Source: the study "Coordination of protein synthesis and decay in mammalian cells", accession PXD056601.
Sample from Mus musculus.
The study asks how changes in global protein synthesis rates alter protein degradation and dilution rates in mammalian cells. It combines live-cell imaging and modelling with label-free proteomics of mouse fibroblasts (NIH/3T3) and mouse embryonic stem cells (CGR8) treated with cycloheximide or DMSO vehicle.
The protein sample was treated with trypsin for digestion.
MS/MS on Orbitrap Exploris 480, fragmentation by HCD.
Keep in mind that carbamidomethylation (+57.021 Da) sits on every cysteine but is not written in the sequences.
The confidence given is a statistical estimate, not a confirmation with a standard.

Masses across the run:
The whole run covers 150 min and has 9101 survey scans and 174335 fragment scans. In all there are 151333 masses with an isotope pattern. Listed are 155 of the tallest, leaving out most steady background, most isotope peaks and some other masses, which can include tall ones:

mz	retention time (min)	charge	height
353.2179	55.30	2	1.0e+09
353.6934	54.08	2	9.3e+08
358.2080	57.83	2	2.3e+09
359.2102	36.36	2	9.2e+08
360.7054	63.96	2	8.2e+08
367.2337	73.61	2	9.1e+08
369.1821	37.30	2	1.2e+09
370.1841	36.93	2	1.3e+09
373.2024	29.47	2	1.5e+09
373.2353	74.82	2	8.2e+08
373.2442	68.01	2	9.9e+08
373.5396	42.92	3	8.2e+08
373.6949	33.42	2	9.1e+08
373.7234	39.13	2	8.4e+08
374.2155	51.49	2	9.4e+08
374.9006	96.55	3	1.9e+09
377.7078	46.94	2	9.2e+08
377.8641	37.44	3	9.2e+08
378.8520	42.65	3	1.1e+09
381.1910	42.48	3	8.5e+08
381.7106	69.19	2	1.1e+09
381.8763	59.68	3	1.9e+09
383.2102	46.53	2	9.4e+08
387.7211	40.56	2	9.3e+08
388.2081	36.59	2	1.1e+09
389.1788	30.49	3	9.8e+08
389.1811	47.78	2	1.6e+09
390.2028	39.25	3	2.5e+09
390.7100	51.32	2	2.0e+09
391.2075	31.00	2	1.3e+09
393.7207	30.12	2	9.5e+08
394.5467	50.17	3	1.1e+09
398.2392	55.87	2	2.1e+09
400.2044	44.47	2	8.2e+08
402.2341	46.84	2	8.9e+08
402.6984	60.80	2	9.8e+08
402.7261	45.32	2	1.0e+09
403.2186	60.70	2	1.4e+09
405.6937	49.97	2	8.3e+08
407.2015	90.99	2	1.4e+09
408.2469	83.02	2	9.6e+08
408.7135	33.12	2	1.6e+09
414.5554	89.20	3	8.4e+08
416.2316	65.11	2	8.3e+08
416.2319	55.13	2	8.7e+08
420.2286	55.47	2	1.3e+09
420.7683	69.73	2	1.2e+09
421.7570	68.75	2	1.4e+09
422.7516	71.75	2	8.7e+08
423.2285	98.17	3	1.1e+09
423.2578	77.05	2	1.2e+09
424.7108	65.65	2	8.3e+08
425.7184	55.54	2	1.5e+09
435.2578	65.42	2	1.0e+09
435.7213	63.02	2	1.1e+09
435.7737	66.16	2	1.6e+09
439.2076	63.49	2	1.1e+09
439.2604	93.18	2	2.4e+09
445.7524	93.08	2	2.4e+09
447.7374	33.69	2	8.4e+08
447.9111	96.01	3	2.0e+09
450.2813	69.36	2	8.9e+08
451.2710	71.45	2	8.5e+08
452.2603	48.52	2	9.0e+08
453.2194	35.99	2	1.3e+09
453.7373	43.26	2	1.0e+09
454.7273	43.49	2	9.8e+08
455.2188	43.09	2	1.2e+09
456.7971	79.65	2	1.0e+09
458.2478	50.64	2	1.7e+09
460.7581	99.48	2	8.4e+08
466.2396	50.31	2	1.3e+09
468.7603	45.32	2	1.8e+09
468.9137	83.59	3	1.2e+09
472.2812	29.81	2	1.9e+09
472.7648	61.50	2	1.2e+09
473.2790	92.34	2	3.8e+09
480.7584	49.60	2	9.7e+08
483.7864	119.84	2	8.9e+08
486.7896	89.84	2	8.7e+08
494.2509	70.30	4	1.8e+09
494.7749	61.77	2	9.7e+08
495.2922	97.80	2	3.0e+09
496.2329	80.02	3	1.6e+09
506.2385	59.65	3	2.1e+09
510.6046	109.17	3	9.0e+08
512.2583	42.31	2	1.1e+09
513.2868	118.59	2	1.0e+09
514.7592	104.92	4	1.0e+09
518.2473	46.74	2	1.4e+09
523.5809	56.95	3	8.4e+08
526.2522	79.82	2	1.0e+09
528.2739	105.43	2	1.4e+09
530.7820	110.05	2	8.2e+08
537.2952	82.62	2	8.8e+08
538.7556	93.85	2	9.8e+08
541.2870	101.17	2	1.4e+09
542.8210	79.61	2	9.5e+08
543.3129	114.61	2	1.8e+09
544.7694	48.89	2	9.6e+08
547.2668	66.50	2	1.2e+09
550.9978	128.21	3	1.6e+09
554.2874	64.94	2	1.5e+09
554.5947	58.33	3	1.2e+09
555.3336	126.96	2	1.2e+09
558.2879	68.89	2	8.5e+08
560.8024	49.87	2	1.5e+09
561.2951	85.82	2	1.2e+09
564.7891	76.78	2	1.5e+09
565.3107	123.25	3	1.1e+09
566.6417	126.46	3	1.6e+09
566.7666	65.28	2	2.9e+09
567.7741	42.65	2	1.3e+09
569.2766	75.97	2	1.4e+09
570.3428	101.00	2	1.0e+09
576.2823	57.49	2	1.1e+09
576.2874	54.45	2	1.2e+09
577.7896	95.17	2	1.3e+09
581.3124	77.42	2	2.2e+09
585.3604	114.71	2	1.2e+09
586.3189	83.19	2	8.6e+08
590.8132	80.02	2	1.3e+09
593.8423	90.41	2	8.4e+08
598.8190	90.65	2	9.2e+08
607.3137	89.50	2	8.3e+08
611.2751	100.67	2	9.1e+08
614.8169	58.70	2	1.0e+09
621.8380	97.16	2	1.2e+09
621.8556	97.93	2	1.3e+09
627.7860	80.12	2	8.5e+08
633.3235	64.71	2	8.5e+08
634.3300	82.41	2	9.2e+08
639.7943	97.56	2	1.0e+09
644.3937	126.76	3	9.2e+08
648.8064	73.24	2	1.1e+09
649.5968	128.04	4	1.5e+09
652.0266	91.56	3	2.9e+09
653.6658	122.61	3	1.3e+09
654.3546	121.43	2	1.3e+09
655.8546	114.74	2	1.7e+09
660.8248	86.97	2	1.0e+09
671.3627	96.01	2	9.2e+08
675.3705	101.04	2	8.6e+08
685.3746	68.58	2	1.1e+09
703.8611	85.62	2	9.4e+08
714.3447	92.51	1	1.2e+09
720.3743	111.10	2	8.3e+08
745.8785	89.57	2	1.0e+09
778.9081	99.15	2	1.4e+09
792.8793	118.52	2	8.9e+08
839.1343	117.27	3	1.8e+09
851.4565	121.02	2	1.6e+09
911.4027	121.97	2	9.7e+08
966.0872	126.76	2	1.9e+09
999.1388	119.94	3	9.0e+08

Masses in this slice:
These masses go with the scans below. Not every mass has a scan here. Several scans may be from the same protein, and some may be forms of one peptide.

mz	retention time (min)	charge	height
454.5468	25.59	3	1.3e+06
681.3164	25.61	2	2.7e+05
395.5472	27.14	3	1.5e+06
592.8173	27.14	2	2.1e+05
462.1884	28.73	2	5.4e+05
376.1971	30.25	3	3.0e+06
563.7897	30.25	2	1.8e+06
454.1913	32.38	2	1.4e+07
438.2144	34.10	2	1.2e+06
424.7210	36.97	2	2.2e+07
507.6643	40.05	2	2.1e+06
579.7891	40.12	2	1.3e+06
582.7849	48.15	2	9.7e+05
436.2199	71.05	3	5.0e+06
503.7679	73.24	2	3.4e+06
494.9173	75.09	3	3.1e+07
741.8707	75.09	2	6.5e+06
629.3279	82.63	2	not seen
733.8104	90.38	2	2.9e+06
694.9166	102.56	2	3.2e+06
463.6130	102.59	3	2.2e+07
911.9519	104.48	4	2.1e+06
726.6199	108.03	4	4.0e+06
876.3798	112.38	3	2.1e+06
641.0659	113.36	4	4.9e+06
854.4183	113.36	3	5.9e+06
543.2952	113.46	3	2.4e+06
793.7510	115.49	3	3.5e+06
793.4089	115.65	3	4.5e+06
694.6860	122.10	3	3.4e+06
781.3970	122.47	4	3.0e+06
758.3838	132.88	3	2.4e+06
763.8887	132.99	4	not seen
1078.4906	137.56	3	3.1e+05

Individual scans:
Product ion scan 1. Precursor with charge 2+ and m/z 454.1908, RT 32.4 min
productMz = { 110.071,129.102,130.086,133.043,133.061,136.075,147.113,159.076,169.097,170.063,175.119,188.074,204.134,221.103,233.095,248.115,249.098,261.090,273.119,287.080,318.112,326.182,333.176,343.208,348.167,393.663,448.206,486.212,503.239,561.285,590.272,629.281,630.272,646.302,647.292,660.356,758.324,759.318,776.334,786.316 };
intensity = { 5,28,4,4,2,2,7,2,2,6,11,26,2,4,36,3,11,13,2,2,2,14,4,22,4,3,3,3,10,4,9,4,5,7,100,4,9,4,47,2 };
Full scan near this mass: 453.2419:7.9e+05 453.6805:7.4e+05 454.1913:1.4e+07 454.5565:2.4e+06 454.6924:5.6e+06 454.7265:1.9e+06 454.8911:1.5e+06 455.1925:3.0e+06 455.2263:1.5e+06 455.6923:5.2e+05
Peak annotations:
ion	m/z
y1 +R	175.119
y3 +PA	343.208
y4 +C	503.239
y5 +S	590.272
y6 +G	647.292
y7 +E	776.334
b2 +ME	261.090
b3 +G	318.112
y3-NH3	326.182
y4-NH3	486.212
y6-H2O	629.281
y6-NH3	630.272
y7-H2O	758.324
a2	233.095
internal-PA	169.097
imm. C(cam)	133.043
Possible sequences:
#1 MEGSCPAR (prob. 99%)
Protein: Transferrin receptor protein 1 (Tfrc, Q62351)

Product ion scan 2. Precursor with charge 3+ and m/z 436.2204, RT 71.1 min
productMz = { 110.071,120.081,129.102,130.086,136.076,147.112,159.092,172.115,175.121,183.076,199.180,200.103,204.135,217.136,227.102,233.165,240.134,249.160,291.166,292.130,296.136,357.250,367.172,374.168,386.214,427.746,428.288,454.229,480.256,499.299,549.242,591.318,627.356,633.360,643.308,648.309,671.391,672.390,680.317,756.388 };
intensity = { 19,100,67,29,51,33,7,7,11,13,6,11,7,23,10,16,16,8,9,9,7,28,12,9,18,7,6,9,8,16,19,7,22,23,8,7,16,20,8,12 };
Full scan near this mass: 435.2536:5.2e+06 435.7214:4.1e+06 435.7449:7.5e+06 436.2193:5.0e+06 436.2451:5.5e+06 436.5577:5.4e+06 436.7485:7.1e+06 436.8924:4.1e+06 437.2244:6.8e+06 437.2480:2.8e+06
Peak annotations:
ion	m/z
y1 +K	147.112
y2 +G	204.135
y3 +S	291.166
y4 +Y	454.229
y6 +PE	680.317
b3 +ASH	296.136
b4 +A	367.172
b5 +L	480.256
y1-H2O	129.102
y1-NH3	130.086
internal-PE	227.102
internal-FPE	374.168
imm. H	110.071
imm. F	120.081
imm. Y	136.076
Possible sequences:
#1 ASHALFPEYSGK (prob. 99%)
Protein: a variant or close relative of Apoptotic chromatin condensation inducer in the nucleus (Acin1, Q9JIX8)

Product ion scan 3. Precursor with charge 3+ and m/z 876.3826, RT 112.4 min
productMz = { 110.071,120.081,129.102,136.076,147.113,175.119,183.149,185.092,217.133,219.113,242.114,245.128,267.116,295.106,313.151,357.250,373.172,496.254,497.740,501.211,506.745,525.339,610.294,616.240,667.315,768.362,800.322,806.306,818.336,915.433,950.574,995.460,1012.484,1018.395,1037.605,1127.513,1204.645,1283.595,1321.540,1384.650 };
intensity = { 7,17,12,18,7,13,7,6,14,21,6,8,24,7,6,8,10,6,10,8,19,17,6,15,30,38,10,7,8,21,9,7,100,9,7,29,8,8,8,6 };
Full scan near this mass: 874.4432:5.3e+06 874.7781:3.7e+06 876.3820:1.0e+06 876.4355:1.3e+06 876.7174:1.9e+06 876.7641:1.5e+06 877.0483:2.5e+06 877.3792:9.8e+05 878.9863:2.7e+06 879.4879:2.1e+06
Peak annotations:
ion	m/z
y1 +R	175.119
y4 +SAY	496.254
y5 +N	610.294
y6 +G	667.315
y7 +T	768.362
y8 +F	915.433
y9 +P	1012.484
y9^2	506.745
y10 +D	1127.513
y12 +GV	1283.595
y13 +T	1384.650
y9-NH3	995.460
y9-H2O^2	497.740
a2	267.116
internal-PF-CO	217.133
internal-PGS	242.114
internal-PF	245.128
internal-PGSA	313.151
internal-TGVD	373.172
internal-PGSAGM	501.211
imm. F	120.081
imm. Y	136.076
Possible sequences:
#1 YMPGSAGMDTTMTGVDPFTGNSAYR (prob. 90%)
Protein: Phospholipase A-2-activating protein (Plaa, P27612)

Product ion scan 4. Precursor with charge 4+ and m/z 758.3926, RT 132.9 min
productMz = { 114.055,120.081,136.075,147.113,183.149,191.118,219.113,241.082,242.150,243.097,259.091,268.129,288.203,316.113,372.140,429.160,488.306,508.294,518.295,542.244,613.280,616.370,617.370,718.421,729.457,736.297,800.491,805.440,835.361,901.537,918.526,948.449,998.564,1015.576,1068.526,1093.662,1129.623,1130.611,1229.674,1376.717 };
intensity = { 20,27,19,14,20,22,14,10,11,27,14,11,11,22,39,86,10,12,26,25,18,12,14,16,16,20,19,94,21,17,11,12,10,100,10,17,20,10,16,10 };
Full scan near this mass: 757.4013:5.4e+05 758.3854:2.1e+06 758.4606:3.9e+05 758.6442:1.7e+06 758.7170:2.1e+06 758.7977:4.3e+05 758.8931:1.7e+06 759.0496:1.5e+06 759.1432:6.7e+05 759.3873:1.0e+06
Peak annotations:
ion	m/z
y2 +LR	288.203
y4 +TE	518.295
y7 +STV	805.440
y8 +I	918.526
y9 +P	1015.576
y9^2	508.294
y10 +N	1129.623
b2 +AF	219.113
b7	736.297
b8 +V	835.361
b9 +I	948.449
a2	191.118
internal-AGL	242.150
imm. F	120.081
Possible sequences:
#1 AFADAMEVIPSTLAENAGLNPISTVTELR (prob. 90%)
Protein: T-complex protein 1 subunit delta (Cct4, P80315)

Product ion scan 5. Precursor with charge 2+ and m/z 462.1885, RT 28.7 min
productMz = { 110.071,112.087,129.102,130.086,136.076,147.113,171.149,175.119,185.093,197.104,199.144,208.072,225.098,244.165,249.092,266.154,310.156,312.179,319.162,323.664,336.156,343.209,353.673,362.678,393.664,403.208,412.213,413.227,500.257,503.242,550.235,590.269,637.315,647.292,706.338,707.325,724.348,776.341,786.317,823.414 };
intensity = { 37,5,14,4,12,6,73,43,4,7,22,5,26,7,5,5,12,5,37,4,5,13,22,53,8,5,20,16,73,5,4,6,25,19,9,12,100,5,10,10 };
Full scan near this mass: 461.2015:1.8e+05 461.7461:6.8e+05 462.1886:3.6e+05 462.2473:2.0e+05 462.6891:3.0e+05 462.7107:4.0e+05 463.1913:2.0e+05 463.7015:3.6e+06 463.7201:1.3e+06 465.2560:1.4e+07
Compared with scan 1, this peptide measures about 16.00 Da heavier. Recurring here: that scan's y1, y3, y4, y5, y6 and y7.
Peak annotations:
ion	m/z
y1 +R	175.119
y3 +PA	343.209
y4 +C	503.242
y5 +S	590.269
y6 +G	647.292
y7 +E	776.341
a2	249.092
imm. R-NH3	112.087
Possible sequences:
#1 M[Oxidation]EGSCPAR (prob. 90%)
Protein: Transferrin receptor protein 1 (Tfrc, Q62351)

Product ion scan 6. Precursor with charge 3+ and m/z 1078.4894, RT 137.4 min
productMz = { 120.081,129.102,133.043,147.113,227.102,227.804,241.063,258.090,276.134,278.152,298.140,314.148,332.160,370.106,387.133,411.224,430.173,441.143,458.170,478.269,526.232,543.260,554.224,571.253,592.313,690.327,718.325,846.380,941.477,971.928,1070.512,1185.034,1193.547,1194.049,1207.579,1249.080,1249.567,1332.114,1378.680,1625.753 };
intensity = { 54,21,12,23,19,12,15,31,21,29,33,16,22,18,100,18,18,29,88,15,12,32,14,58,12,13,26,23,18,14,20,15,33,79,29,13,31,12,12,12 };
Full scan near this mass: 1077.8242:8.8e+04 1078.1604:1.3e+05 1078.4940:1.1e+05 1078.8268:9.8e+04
Peak annotations: nothing assigned
Possible sequences: unassigned

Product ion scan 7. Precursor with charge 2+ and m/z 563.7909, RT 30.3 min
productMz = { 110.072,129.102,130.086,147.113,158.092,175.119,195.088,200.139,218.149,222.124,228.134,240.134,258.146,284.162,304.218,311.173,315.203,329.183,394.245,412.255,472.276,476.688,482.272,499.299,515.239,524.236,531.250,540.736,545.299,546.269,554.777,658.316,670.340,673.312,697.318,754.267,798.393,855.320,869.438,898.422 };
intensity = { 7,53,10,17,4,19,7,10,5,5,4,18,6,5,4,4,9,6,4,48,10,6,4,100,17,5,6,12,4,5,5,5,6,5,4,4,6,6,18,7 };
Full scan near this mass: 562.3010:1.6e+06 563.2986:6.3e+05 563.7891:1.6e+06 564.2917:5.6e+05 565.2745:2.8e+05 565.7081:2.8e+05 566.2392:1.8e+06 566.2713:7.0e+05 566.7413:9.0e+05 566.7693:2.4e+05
Peak annotations:
ion	m/z
y1 +K	147.113
y2 +A	218.149
y3 +P	315.203
y4 +P	412.255
y6 +EE	670.340
y7 +Q	798.393
y8 +A	869.438
b2 +EK	258.146
b3 +A	329.183
y1-H2O	129.102
y1-NH3	130.086
y2-H2O	200.139
y4-H2O	394.245
b2-H2O	240.134
b3-H2O	311.173
b6-H2O	697.318
Possible sequences:
#1 EKAQEEPPAK (prob. 99%)
Protein: Apoptotic chromatin condensation inducer in the nucleus (Acin1, Q9JIX8)

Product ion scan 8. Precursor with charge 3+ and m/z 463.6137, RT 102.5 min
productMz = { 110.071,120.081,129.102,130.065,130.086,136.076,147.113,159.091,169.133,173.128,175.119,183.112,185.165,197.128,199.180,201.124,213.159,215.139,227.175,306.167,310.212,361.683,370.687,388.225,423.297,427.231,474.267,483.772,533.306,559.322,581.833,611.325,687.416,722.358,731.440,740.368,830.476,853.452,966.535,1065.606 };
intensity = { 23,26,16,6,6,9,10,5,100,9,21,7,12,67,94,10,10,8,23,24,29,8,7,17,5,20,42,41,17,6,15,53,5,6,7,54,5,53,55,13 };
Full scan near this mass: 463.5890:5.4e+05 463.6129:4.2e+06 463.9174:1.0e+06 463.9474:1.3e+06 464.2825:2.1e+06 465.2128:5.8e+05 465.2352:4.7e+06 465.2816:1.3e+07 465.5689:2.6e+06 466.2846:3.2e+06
Peak annotations:
ion	m/z
y1 +R	175.119
y4 +GLE	474.267
y5 +H	611.325
y5^2	306.167
y6 +E	740.368
y6^2	370.687
y7 +L	853.452
y7^2	427.231
y8 +L	966.535
y8^2	483.772
y9 +V	1065.606
y9^2	533.306
y10^2 +P	581.833
y10^3	388.225
b2 +II	227.175
b4 +PV	423.297
y6-H2O	722.358
y6-H2O^2	361.683
a2	199.180
internal-PV-CO	169.133
internal-VL-CO	185.165
internal-PV	197.128
internal-VL	213.159
internal-IPV	310.212
imm. H	110.071
Possible sequences:
#1 IIPVLLEHGLER (prob. 99%)
Protein: DNA ligase 1 (Lig1, P37913)

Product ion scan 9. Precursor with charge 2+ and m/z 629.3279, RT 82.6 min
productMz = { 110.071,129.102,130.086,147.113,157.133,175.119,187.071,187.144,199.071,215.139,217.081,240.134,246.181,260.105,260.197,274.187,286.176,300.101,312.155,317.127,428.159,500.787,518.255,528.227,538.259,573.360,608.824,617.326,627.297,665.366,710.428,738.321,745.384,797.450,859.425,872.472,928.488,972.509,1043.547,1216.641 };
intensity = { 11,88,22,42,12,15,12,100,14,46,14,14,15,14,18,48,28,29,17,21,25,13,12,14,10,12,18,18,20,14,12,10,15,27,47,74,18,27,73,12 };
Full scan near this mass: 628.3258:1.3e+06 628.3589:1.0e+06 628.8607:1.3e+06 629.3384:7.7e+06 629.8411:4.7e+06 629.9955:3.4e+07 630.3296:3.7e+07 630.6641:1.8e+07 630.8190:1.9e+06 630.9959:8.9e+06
Peak annotations:
ion	m/z
y1 +K	147.113
y2 +L	260.197
y5 +AIE	573.360
y7 +SH	797.450
y8 +M	928.488
b2 +ES	217.081
y1-H2O	129.102
y1-NH3	130.086
b2-H2O	199.071
b3-H2O	312.155
b7-H2O	738.321
imm. H	110.071
Possible sequences:
#1 ESLMSHAIELK (prob. 99%)
Protein: Phospholipase A-2-activating protein (Plaa, P27612)
Likely also present: TIALNQVEDVR, 2+, precursor 629.34. Ions: y1 175.119, b2 215.139, y2 274.187, b3 286.176, y4 518.255, y5 617.326, y6 745.384, y7 859.425, y8 972.509, y9 1043.547

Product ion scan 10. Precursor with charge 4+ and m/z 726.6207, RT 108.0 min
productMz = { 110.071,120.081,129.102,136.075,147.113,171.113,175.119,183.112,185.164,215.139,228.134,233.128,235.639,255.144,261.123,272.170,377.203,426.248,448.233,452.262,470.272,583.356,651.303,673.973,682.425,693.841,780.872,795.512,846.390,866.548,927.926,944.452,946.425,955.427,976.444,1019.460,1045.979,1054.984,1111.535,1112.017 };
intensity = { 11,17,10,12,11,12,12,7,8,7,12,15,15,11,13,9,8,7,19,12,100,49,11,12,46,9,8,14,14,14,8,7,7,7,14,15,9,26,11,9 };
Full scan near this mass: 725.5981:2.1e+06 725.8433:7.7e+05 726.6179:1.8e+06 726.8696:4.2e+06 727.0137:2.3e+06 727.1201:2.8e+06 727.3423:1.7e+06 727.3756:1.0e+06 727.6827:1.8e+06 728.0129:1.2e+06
Peak annotations:
ion	m/z
y1 +R	175.119
y2 +P	272.170
y4 +PT	470.272
y4^2	235.639
y5 +L	583.356
y6 +V	682.425
y7 +L	795.512
y8 +A	866.548
b2 +LG	171.113
b17^2	955.427
b18^2 +Q	1019.460
b19^2 +A	1054.984
y2-NH3	255.144
y4-H2O	452.262
b17-H2O^2	946.425
b19-H2O^2	1045.979
imm. H	110.071
imm. F	120.081
Possible sequences:
#1 LGTGFSDEELEEHHQSLQALVLPTPR (prob. 90%)
Protein: DNA ligase 1 (Lig1, P37913)

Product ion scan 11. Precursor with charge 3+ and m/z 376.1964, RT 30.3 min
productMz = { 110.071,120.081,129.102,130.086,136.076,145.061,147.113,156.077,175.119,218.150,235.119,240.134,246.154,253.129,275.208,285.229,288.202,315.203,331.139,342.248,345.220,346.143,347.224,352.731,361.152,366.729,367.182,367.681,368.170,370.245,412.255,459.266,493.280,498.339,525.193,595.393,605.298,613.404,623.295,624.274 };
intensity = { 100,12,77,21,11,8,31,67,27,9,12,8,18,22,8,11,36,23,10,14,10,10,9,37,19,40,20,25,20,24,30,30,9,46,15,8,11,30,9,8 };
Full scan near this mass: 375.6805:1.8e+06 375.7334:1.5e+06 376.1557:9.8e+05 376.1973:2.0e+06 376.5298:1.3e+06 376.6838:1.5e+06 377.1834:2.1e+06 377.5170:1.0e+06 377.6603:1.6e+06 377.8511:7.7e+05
The same neutral mass as scan 7, in a different charge state and at about the same time. Shared peaks include that scan's y1, y2, y3 and y4.
Peak annotations:
ion	m/z
y1 +K	147.113
y2 +A	218.150
y3 +P	315.203
y4 +P	412.255
y1-H2O	129.102
y1-NH3	130.086
b2-H2O	240.134
Possible sequences:
#1 EKAQEEPPAK (prob. 90%)
Protein: Apoptotic chromatin condensation inducer in the nucleus (Acin1, Q9JIX8)

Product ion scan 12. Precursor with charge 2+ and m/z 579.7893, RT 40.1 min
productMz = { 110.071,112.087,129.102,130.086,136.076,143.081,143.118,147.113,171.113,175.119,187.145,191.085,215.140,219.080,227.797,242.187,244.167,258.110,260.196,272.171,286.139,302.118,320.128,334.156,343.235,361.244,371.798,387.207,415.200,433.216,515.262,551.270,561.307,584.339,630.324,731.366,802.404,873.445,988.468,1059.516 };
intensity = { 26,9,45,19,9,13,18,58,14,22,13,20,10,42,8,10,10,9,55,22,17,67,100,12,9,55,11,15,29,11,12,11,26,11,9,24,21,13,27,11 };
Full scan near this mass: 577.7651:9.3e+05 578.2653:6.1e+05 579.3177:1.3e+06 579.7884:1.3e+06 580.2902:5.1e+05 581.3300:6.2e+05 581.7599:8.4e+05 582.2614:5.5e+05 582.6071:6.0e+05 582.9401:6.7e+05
Peak annotations:
ion	m/z
y1 +R	175.119
y2 +P	272.171
y5 +QTE	630.324
y6 +T	731.366
y7 +A	802.404
y8 +A	873.445
y9 +D	988.468
y10 +A	1059.516
b2 +VA	171.113
b3 +D	286.139
a2	143.118
internal-ADA	258.110
imm. R-NH3	112.087
Possible sequences:
#1 VADAATQTEPR (prob. 99%)
Protein: Protein FAM83D (Fam83d, Q9D7I8)

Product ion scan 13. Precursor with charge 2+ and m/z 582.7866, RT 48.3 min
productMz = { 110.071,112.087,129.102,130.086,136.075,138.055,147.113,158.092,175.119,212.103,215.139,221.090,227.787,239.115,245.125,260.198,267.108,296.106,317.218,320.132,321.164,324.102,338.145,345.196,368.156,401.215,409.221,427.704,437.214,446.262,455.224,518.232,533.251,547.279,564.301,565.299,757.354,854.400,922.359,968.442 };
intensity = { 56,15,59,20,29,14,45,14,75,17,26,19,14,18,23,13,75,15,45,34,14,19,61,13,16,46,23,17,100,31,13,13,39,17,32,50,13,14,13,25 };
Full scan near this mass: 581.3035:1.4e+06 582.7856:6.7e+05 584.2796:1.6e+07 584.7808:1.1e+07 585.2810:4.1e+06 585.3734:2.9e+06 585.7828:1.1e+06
Peak annotations:
ion	m/z
y1 +R	175.119
y3 +PE	401.215
y7	757.354
y8 +P	854.400
y8^2	427.704
y10 +GG	968.442
y11^2 +P	533.251
y1-NH3	158.092
internal-PGG	212.103
imm. R-NH3	112.087
Possible sequences:
#1 VPGGPGPSDPER (prob. 99%)
Protein: FYVE, RhoGEF and PH domain-containing protein 1 (Fgd1, P52734)

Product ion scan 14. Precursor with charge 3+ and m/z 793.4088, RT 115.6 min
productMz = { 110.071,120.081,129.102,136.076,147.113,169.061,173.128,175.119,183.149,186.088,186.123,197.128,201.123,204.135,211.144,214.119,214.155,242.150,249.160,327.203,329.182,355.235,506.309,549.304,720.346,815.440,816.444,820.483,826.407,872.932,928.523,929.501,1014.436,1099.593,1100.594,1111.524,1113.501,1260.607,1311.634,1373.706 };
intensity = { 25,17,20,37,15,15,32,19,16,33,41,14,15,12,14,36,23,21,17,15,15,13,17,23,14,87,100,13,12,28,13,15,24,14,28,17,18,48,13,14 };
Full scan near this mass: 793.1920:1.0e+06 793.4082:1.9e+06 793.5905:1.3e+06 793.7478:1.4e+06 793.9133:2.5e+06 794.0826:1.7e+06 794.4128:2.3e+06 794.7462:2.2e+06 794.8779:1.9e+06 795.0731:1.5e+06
Peak annotations:
ion	m/z
y1 +K	147.113
y2 +G	204.135
y7	826.407
y1-H2O	129.102
y2-H2O	186.123
y12-H2O^2	720.346
a2	197.128
imm. H	110.071
Possible sequences:
#1 [Gln->pyro-Glu]-QLLLQTQLM[Oxidation]DQLQHEEVQGK (prob. 60%)
Protein: Golgin subfamily A member 2 (Golga2, Q921M4), if the peptide is right
Likely also present: NVLCGNIPPDLFAR, 2+, precursor 793.42. Ions: y1 175.119, b2 214.119, b3 327.203, y4 506.309, y7 815.440, y8 928.523, y10 1099.593

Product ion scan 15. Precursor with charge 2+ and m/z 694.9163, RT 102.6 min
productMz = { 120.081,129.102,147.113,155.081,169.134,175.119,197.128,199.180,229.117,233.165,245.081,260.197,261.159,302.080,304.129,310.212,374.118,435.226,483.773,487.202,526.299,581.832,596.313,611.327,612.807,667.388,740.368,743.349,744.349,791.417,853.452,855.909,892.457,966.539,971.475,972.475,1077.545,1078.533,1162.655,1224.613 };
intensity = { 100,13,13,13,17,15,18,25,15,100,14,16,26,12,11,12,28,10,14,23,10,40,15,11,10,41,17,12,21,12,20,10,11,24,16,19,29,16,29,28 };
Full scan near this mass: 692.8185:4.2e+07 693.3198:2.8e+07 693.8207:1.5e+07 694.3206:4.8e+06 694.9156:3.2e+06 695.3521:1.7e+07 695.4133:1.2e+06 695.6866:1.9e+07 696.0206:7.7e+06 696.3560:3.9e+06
The same neutral mass as scan 8, at another charge and at about the same time. Recurring here: scan 8's y1, y5, y6, y7, y8, y8^2 and y10^2.
Peak annotations:
ion	m/z
y1 +R	175.119
y5	611.327
y6 +E	740.368
y7 +L	853.452
y8 +L	966.539
y8^2	483.773
y10 +PV	1162.655
y10^2	581.832
a2	199.180
internal-IPV	310.212
Possible sequences:
#1 IIPVLLEHGLER (prob. 99%)
Protein: DNA ligase 1 (Lig1, P37913)
Likely also present: FIIDEELFGQTHQHELK, 3+, precursor 695.35. Ions: y1 147.113, y2 260.197, b2 261.159, y4 526.299, y6 791.417, y7 892.457, y9 1077.545, y10 1224.613

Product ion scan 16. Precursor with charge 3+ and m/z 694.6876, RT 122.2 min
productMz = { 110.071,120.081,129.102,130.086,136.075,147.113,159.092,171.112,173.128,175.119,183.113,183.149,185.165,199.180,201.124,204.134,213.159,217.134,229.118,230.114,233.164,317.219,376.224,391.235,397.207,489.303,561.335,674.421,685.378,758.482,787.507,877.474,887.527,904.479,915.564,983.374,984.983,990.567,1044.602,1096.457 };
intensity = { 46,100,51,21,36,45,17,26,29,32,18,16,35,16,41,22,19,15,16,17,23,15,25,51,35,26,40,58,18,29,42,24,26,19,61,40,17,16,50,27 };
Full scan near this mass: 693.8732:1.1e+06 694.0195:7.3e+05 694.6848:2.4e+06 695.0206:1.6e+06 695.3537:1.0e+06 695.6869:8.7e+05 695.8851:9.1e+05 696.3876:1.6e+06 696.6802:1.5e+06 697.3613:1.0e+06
Peak annotations:
ion	m/z
y1 +K	147.113
y3 +TQ	376.224
y4 +L	489.303
y7 +GLV	758.482
y8 +E	887.527
y18^2	984.983
b2 +LG	171.112
b9	983.374
b10 +L	1096.457
y1-H2O	129.102
y1-NH3	130.086
Possible sequences:
#1 LGGTIDDCELVEGLVLTQK with a sodium ion in place of a proton (+21.982 Da); the site is not settled (prob. 90%)
Protein: T-complex protein 1 subunit delta (Cct4, P80315)

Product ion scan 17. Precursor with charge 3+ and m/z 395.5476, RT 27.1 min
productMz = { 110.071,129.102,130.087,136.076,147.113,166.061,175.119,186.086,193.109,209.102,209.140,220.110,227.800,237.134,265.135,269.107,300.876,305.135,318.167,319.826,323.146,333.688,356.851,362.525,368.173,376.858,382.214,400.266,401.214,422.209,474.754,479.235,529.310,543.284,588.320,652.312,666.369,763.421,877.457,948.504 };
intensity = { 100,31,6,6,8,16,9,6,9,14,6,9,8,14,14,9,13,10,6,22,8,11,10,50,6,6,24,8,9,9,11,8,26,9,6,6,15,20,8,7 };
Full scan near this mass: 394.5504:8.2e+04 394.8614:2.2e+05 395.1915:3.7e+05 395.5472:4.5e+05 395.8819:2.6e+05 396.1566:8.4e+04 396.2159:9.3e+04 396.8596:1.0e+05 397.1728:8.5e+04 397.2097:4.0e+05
Peak annotations:
ion	m/z
y1 +K	147.113
y3 +RP	400.266
y4 +E	529.310
y5 +H	666.369
y5^2	333.688
y6 +P	763.421
y6^2	382.214
y7 +N	877.457
y8 +A	948.504
y8^2	474.754
y9^2 +H	543.284
y9^3	362.525
b2 +VH	237.134
y1-H2O	129.102
y1-NH3	130.087
a2	209.140
internal-AN	186.086
internal-HA	209.102
internal-HAN	323.146
imm. H	110.071
Possible sequences:
#1 VHANPHERPK (prob. 99%)
Protein: Apoptotic chromatin condensation inducer in the nucleus (Acin1, Q9JIX8)

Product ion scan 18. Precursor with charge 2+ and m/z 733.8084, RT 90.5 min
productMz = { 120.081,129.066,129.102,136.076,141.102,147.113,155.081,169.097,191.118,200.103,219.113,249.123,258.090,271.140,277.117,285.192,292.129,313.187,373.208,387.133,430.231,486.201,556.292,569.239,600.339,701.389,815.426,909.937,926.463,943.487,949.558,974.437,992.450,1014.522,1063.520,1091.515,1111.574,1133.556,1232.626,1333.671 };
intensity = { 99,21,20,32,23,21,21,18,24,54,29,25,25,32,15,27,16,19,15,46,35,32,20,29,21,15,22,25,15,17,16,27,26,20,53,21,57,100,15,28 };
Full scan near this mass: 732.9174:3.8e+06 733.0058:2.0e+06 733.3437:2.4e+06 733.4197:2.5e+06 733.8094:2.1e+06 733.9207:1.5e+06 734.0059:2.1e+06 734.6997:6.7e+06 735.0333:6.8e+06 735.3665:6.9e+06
Peak annotations:
ion	m/z
y1 +K	147.113
b2 +FE	277.117
y1-H2O	129.102
a2	249.123
imm. F	120.081
imm. Y	136.076
Possible sequences:
#1 FEEVDFTCEYK (prob. 60%)
Protein: DNA ligase 1 (Lig1, P37913), if the peptide is right

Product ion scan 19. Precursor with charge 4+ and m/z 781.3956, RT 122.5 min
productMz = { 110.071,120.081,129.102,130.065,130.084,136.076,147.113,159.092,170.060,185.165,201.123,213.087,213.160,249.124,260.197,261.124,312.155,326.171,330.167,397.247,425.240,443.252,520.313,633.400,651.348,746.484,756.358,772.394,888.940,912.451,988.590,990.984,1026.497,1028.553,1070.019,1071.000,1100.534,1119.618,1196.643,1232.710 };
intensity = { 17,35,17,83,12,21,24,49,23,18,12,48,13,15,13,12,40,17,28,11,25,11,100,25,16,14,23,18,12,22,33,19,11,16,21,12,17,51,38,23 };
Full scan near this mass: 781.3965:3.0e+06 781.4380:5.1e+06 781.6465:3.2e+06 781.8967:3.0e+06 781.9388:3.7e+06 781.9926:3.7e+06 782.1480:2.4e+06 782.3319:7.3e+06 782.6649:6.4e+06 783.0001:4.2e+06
Peak annotations:
ion	m/z
y1 +K	147.113
y10	1028.553
y12 +PA	1196.643
y18^2	888.940
y20^2 +GF	990.984
y21^2 +A	1026.497
y22^2 +S	1070.019
b7	772.394
y1-H2O	129.102
y1-NH3	130.084
y2-NH3	201.123
a2	249.124
internal-PDL	326.171
internal-PDLV	425.240
imm. H	110.071
imm. F	120.081
imm. Y	136.076
Possible sequences:
#1 EFAPDLVLVSAGFDAAEGHPAPLGGYHVSAK (prob. 90%)
Protein: Histone deacetylase 7 (Hdac7, Q8C2B3)
Likely also present: ETVIMNQILPYIK, 2+, precursor 781.44. Ions: y2 260.197, b3 330.167, b4 443.252, y4 520.313, y5 633.400, y6 746.484, y8 988.590, y9 1119.618, y10 1232.710

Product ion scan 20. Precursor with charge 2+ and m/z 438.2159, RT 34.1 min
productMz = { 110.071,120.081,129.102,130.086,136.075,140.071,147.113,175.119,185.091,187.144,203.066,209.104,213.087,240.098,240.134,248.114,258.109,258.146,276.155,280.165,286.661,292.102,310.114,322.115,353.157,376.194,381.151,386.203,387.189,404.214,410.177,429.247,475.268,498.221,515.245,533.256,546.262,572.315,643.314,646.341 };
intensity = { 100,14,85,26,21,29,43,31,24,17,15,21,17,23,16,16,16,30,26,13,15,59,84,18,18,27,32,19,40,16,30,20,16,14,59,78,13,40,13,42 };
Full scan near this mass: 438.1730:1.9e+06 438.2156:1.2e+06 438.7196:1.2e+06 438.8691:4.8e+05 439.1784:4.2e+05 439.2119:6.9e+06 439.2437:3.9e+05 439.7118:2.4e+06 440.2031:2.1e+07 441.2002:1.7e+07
Peak annotations:
ion	m/z
y1 +R	175.119
y4 +SGG	376.194
y5 +V	475.268
y6 +P	572.315
y6^2	286.661
b2 +SD	203.066
Possible sequences:
#1 SDTPVSGGR (prob. 90%)
Protein: Kinesin-like protein KIF14 (Kif14, L0N7N1)

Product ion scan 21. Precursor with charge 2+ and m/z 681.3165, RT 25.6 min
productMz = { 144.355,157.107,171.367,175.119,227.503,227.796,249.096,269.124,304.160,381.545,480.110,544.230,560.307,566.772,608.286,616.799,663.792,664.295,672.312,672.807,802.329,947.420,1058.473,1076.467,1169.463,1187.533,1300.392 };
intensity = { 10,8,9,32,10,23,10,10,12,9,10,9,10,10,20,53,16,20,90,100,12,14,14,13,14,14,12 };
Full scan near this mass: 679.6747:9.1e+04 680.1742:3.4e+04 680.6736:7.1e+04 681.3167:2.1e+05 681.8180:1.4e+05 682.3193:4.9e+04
Peak annotations:
ion	m/z
y1 +R	175.119
y2 +E	304.160
y4 +QK	560.307
y8	1076.467
y9^2 +R	616.799
b4	544.230
b6 +EE	802.329
b8 +QK	1058.473
b9 +E	1187.533
y1-H2O	157.107
y9-NH3^2	608.286
b2-NH3	269.124
parent-H2O^2	672.312
parent-NH3^2	672.807
Possible sequences:
#1 EREEEEQKER (prob. 99%)
Protein: Apoptotic chromatin condensation inducer in the nucleus (Acin1, Q9JIX8)

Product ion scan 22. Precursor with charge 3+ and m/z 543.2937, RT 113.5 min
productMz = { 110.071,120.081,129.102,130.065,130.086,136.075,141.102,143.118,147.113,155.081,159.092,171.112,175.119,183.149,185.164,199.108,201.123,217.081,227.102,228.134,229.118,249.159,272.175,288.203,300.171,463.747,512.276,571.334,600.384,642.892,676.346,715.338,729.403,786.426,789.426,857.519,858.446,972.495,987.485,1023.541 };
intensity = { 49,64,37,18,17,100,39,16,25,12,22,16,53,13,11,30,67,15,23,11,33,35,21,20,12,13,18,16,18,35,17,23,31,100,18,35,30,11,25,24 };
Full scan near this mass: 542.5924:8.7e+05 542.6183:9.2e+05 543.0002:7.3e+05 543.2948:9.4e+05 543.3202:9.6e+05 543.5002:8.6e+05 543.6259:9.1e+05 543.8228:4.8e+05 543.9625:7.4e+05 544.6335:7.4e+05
Peak annotations:
ion	m/z
y1 +R	175.119
y2 +L	288.203
y5 +DLC	676.346
y6 +L	789.426
y7^2 +H	463.747
y8 +P	1023.541
y8^2	512.276
a2	249.159
internal-GLG	228.134
imm. H	110.071
imm. Y	136.075
Possible sequences:
#1 YLGLGTPHLDLCLR (prob. 90%)
Protein: Protein FAM83D (Fam83d, Q9D7I8)

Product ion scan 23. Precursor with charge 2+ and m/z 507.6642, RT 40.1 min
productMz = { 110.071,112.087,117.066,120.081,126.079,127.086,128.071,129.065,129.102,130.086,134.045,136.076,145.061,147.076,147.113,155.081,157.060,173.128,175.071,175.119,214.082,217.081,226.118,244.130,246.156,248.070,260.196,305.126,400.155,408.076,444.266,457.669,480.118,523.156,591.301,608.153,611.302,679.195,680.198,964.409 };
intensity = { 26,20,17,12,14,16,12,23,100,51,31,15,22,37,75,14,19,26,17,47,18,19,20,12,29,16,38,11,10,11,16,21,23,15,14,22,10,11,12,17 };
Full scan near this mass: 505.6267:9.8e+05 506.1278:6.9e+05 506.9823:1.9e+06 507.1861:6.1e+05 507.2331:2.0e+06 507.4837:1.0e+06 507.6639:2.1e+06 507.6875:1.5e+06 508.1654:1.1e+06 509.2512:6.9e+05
Peak annotations:
ion	m/z
y1 +D	134.045
b2 +GP	155.081
b3 +A	226.118
b4 +E[Cation:Fe]	408.076
b6 +AE	608.153
b7 +A	679.195
y2-H2O	217.081
a2	127.086
Possible sequences:
#1 GPAEAEATTD with an iron(III) ion in place of three protons (+52.911 Da); the site is not settled (prob. 90%)
Protein: Twinfilin-1 (Twf1, Q91YR1)

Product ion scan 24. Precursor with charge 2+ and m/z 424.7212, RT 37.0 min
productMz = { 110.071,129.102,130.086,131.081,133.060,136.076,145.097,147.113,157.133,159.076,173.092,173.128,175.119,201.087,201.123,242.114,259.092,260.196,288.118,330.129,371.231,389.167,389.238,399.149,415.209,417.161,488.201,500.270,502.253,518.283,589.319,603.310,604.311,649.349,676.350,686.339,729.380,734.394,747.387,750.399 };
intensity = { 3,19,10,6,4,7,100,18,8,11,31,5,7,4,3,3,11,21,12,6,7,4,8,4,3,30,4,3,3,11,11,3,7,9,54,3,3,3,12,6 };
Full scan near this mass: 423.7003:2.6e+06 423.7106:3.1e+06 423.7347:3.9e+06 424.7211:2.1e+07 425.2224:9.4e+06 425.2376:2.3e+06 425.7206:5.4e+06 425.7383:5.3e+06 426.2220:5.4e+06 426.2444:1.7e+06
Peak annotations:
ion	m/z
y1 +K	147.113
y2 +I	260.196
y3 +E	389.238
y4 +E	518.283
y5 +A	589.319
y6 +S	676.350
y7 +A	747.387
b2 +TA	173.092
y1-H2O	129.102
y1-NH3	130.086
y3-H2O	371.231
y4-H2O	500.270
y7-H2O	729.380
b3-H2O	242.114
a2	145.097
internal-AS-CO	131.081
internal-AS	159.076
internal-AE	201.087
internal-EE	259.092
internal-SAE	288.118
internal-AEE	330.129
internal-SAEE	417.161
Possible sequences:
#1 TASAEEIK (prob. 99%)
Protein: Phospholipase A-2-activating protein (Plaa, P27612)

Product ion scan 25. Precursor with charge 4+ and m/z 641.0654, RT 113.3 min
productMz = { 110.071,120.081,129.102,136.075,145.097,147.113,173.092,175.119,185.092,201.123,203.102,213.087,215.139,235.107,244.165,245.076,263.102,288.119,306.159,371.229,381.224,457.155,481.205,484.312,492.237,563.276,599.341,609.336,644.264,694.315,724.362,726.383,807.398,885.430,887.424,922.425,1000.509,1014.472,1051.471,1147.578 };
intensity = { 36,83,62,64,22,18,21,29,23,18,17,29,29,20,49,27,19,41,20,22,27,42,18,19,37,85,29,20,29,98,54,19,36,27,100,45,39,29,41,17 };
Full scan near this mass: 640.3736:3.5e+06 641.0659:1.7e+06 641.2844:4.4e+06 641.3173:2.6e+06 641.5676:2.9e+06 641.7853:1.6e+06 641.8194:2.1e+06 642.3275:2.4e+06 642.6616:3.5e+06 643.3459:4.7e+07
Peak annotations:
ion	m/z
y1 +K	147.113
y2 +P	244.165
y3 +H	381.224
y5 +EV	609.336
y6 +D	724.362
y7 +Y	887.424
y8 +L	1000.509
y9 +F	1147.578
b3 +KIE	371.229
b4 +I	484.312
b5 +D	599.341
b8 +NGD	885.430
b9 +E	1014.472
y1-H2O	129.102
internal-TA-CO	145.097
internal-TA	173.092
internal-LT	215.139
internal-DF-CO	235.107
internal-DE	245.076
internal-DF	263.102
internal-TAD	288.119
internal-DEVH	481.205
imm. H	110.071
imm. F	120.081
imm. Y	136.075
Possible sequences:
#1 KIEIDNGDELTADFLYDEVHPK (prob. 99%)
Protein: Twinfilin-1 (Twf1, Q91YR1)
Likely also present: ETEDLMAWMR, 2+, precursor 641.29. Ions: y1 175.119, y2 306.159, y3 492.237, y4 563.276, y5 694.315, y6 807.398, y7 922.425, y8 1051.471

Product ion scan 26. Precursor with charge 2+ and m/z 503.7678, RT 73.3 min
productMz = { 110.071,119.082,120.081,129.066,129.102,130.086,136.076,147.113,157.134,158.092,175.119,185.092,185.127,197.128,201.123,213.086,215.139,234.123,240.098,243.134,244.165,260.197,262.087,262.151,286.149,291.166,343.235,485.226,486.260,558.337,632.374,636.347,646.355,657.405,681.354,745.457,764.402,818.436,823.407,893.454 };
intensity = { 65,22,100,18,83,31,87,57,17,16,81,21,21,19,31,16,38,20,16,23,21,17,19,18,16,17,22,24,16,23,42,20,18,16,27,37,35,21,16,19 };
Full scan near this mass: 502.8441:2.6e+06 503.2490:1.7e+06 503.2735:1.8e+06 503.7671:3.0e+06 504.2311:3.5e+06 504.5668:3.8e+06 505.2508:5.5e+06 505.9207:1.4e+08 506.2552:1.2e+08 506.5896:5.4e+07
Peak annotations:
ion	m/z
y1 +R	175.119
y2 +S	262.151
y5 +NFL	636.347
y6 +Q	764.402
y7 +E	893.454
b2 +LE	243.134
y1-NH3	158.092
a2	215.139
imm. F	120.081
Possible sequences:
#1 LEQNFLSR (prob. 99%)
Protein: DNA excision repair protein ERCC-1 (Ercc1, P07903)

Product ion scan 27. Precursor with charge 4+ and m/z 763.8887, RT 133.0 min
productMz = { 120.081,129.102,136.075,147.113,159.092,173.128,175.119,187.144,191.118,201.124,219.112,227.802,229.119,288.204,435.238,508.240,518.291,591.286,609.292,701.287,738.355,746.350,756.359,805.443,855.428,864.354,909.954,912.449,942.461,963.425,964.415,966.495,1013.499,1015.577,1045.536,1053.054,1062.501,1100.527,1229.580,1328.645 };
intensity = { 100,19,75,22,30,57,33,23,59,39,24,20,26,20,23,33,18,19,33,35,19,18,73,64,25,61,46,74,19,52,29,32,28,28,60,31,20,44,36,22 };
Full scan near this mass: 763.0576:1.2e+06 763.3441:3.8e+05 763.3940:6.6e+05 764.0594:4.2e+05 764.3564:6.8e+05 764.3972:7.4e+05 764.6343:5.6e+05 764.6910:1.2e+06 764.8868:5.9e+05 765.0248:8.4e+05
Peak annotations:
ion	m/z
y1 +R	175.119
y2 +L	288.204
y4 +TE	518.291
y7 +STV	805.443
y9 +PI	1015.577
y20^2	1053.054
b2 +AF	219.112
b13-H2O	1328.645
a2	191.118
imm. F	120.081
Possible sequences:
#1 AFADAMEVIPSTLAENAGLNPISTVTELR plus a sodium ion in place of a proton (+21.982 Da), site not determined (prob. 40%)
Protein: T-complex protein 1 subunit delta (Cct4, P80315), if the peptide is right

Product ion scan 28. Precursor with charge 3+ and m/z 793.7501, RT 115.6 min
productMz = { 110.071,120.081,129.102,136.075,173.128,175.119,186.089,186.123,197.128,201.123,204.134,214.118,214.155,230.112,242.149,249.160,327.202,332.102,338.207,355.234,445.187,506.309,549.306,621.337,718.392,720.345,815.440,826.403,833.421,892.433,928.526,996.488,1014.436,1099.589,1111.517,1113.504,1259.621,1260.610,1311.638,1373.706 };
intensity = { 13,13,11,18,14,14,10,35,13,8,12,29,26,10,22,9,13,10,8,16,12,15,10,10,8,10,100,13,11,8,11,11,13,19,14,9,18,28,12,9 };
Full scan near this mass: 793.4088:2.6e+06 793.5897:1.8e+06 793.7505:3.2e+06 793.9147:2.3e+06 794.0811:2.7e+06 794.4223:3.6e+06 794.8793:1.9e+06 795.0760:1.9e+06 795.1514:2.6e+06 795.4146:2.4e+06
Peak annotations:
ion	m/z
y2 +GK	204.134
y7	826.403
y15^2	892.433
b2 +QL	242.149
b3 +L	355.234
y1-H2O	129.102
y2-H2O	186.123
b3-NH3	338.207
a2	214.155
imm. H	110.071
Possible sequences:
#1 QLLLQTQLMDQLQHEEVQGK (prob. 90%)
Protein: Golgin subfamily A member 2 (Golga2, Q921M4)
Likely also present: NVLCGNIPPDLFAR, 2+, precursor 793.42. Ions: y1 175.119, b2 214.118, b3 327.202, y4 506.309, y5 621.337, y6 718.392, y7 815.440, y8 928.526, y10 1099.589, y11 1259.621

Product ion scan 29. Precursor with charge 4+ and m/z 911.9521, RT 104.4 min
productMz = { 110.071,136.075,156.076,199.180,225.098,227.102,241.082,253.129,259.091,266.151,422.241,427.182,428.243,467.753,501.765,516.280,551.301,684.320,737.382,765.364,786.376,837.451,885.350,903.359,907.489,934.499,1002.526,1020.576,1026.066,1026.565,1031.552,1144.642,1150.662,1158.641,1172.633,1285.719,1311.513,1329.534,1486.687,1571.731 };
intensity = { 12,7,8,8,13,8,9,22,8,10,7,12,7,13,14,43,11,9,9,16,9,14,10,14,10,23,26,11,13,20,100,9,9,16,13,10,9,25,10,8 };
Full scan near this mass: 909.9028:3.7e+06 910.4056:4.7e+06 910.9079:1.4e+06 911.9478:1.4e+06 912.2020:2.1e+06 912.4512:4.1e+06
Peak annotations:
ion	m/z
y7	837.451
y8 +P	934.499
y8^2	467.753
y9 +P	1031.552
y9^2	516.280
y10 +L	1144.642
y19^2	1026.066
y22^2 +PPA	1158.641
b2 +EE	259.091
b7	903.359
b11	1329.534
b2-H2O	241.082
b7-H2O	885.350
b11-H2O	1311.513
internal-EP	227.102
internal-PPA	266.151
internal-PPQV	422.241
internal-EPEA	427.182
imm. H	110.071
y19^2 isotope	1026.565
Possible sequences:
#1 EEEEEKEPEAEPPAPPQVSVEVALPPPVEHEVK (prob. 90%)
Protein: a variant or close relative of Apoptotic chromatin condensation inducer in the nucleus (Acin1, Q9JIX8)

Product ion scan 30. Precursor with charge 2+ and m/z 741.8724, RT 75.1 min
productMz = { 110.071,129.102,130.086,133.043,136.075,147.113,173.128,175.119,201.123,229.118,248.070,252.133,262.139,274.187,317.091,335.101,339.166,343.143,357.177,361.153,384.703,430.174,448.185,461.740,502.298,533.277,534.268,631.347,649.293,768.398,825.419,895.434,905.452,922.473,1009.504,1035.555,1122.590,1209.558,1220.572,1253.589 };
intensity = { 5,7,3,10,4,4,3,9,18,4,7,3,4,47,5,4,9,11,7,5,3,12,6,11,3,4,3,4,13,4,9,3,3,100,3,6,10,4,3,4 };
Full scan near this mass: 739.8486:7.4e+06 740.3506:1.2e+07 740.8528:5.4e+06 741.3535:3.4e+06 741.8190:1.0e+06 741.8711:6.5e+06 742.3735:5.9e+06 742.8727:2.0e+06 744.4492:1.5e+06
Peak annotations:
ion	m/z
y1 +R	175.119
y2 +V	274.187
y4 +LD	502.298
y6 +HE	768.398
y6^2	384.703
y7 +G	825.419
y8 +P	922.473
y8^2	461.740
y9 +L	1035.555
y10 +S	1122.590
b2 +LS	201.123
b3 +C	361.153
b4 +S	448.185
b11	1209.558
y8-NH3	905.452
b3-H2O	343.143
b4-H2O	430.174
a2	173.128
internal-LD	229.118
internal-SC	248.070
internal-SCS-H2O	317.091
internal-SCS	335.101
internal-PGHEL	534.268
internal-PGHELD	649.293
imm. H	110.071
imm. C(cam)	133.043
Possible sequences:
#1 LSCSLPGHELDVR (prob. 99%)
Protein: Phospholipase A-2-activating protein (Plaa, P27612)

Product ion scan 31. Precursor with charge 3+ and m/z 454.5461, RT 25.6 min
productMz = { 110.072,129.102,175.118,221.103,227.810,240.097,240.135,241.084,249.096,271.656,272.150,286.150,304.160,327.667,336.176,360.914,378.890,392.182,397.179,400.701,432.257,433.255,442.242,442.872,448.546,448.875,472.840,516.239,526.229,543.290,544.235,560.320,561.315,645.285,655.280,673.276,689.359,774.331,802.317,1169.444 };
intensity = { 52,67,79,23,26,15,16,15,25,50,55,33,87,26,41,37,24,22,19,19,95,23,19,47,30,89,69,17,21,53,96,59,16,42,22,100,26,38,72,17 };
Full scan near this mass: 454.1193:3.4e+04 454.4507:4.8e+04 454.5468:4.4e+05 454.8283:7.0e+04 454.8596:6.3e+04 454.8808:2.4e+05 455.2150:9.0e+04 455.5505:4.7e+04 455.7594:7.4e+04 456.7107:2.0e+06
The same neutral mass as scan 21, at another charge and at about the same time. The peaks in common include that scan's b4, b6, y1, y2 and y4.
Peak annotations:
ion	m/z
y1 +R	175.118
y2 +E	304.160
y3 +K	432.257
y4 +Q	560.320
y5 +E	689.359
b2 +ER	286.150
b4 +EE	544.235
b5 +E	673.276
b6 +E	802.317
y4-NH3	543.290
y4-H2O^2	271.656
y4-NH3^2	272.150
y5-H2O^2	336.176
y6-H2O^2	400.701
b3-H2O	397.179
b4-H2O	526.229
a4	516.239
a5	645.285
parent-H2O^3	448.546
parent-NH3^3	448.875
Possible sequences:
#1 EREEEEQKER (prob. 99%)
Protein: Apoptotic chromatin condensation inducer in the nucleus (Acin1, Q9JIX8)

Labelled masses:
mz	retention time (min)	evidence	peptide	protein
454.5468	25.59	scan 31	EREEEEQKER	Acin1
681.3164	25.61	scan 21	EREEEEQKER	Acin1
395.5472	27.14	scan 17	VHANPHERPK	Acin1
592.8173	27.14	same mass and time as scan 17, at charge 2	VHANPHERPK	Acin1
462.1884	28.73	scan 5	M[Oxidation]EGSCPAR	Tfrc
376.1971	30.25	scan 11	EKAQEEPPAK	Acin1
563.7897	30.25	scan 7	EKAQEEPPAK	Acin1
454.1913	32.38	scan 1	MEGSCPAR	Tfrc
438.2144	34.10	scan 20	SDTPVSGGR	Kif14
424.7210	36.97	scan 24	TASAEEIK	Plaa
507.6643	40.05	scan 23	GPAEAEATTD with an iron(III) ion in place of three protons (+52.911 Da) (unlocalised)	Twf1
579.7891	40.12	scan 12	VADAATQTEPR	Fam83d
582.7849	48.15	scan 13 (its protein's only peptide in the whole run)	VPGGPGPSDPER	Fgd1 (rests on one peptide)
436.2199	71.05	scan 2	ASHALFPEYSGK	a variant or close relative of Acin1
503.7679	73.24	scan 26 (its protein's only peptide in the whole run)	LEQNFLSR	Ercc1 (rests on one peptide)
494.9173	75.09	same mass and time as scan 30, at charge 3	LSCSLPGHELDVR	Plaa
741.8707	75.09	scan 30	LSCSLPGHELDVR	Plaa
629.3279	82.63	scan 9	ESLMSHAIELK	Plaa
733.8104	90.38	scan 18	FEEVDFTCEYK (uncertain)	Lig1, if the peptide is right
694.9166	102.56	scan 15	IIPVLLEHGLER	Lig1
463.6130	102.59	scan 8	IIPVLLEHGLER	Lig1
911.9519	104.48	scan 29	EEEEEKEPEAEPPAPPQVSVEVALPPPVEHEVK	a variant or close relative of Acin1
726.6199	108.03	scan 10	LGTGFSDEELEEHHQSLQALVLPTPR	Lig1
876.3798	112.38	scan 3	YMPGSAGMDTTMTGVDPFTGNSAYR	Plaa
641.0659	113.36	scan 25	KIEIDNGDELTADFLYDEVHPK	Twf1
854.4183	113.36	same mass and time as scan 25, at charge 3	KIEIDNGDELTADFLYDEVHPK	Twf1
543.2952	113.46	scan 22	YLGLGTPHLDLCLR	Fam83d
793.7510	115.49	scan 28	QLLLQTQLMDQLQHEEVQGK	Golga2
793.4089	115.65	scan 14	[Gln->pyro-Glu]-QLLLQTQLM[Oxidation]DQLQHEEVQGK (uncertain)	Golga2, if the peptide is right
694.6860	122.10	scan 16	LGGTIDDCELVEGLVLTQK and a sodium ion in place of a proton (+21.982 Da), position not fixed by the fragments	Cct4
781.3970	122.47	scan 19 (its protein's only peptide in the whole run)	EFAPDLVLVSAGFDAAEGHPAPLGGYHVSAK	Hdac7 (rests on one peptide)
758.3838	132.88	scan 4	AFADAMEVIPSTLAENAGLNPISTVTELR	Cct4
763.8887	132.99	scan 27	AFADAMEVIPSTLAENAGLNPISTVTELR with a sodium ion in place of a proton (+21.982 Da); the site is not settled (only a guess)	Cct4, if the peptide is right
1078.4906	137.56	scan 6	not assigned	-

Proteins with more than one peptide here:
- Scans 2, 7, 11, 17, 21, 29 and 31: 5 peptides of Apoptotic chromatin condensation inducer in the nucleus (Acin1, Q9JIX8) or of its close relatives.
- Scans 3, 9, 24 and 30: 4 peptides of Phospholipase A-2-activating protein (Plaa, P27612). These scans cover residues 10-22, 304-311, 500-524 and 680-690 of its 794 residues.
- Scans 4 and 16: 2 peptides of T-complex protein 1 subunit delta (Cct4, P80315). These scans cover residues 214-232 and 453-481 of its 539 residues. Scan 27 may belong here too.
- Scans 8, 10 and 15: 2 peptides of DNA ligase 1 (Lig1, P37913). These scans cover residues 514-525 and 794-819 of its 916 residues. Scan 18 may belong here too.
- Scans 12 and 22: 2 peptides of Protein FAM83D (Fam83d, Q9D7I8). These scans cover residues 383-393 and 506-519 of its 585 residues.
- Scans 23 and 25: 2 peptides of Twinfilin-1 (Twf1, Q91YR1). These scans cover residues 294-315 and 341-350 of its 350 residues.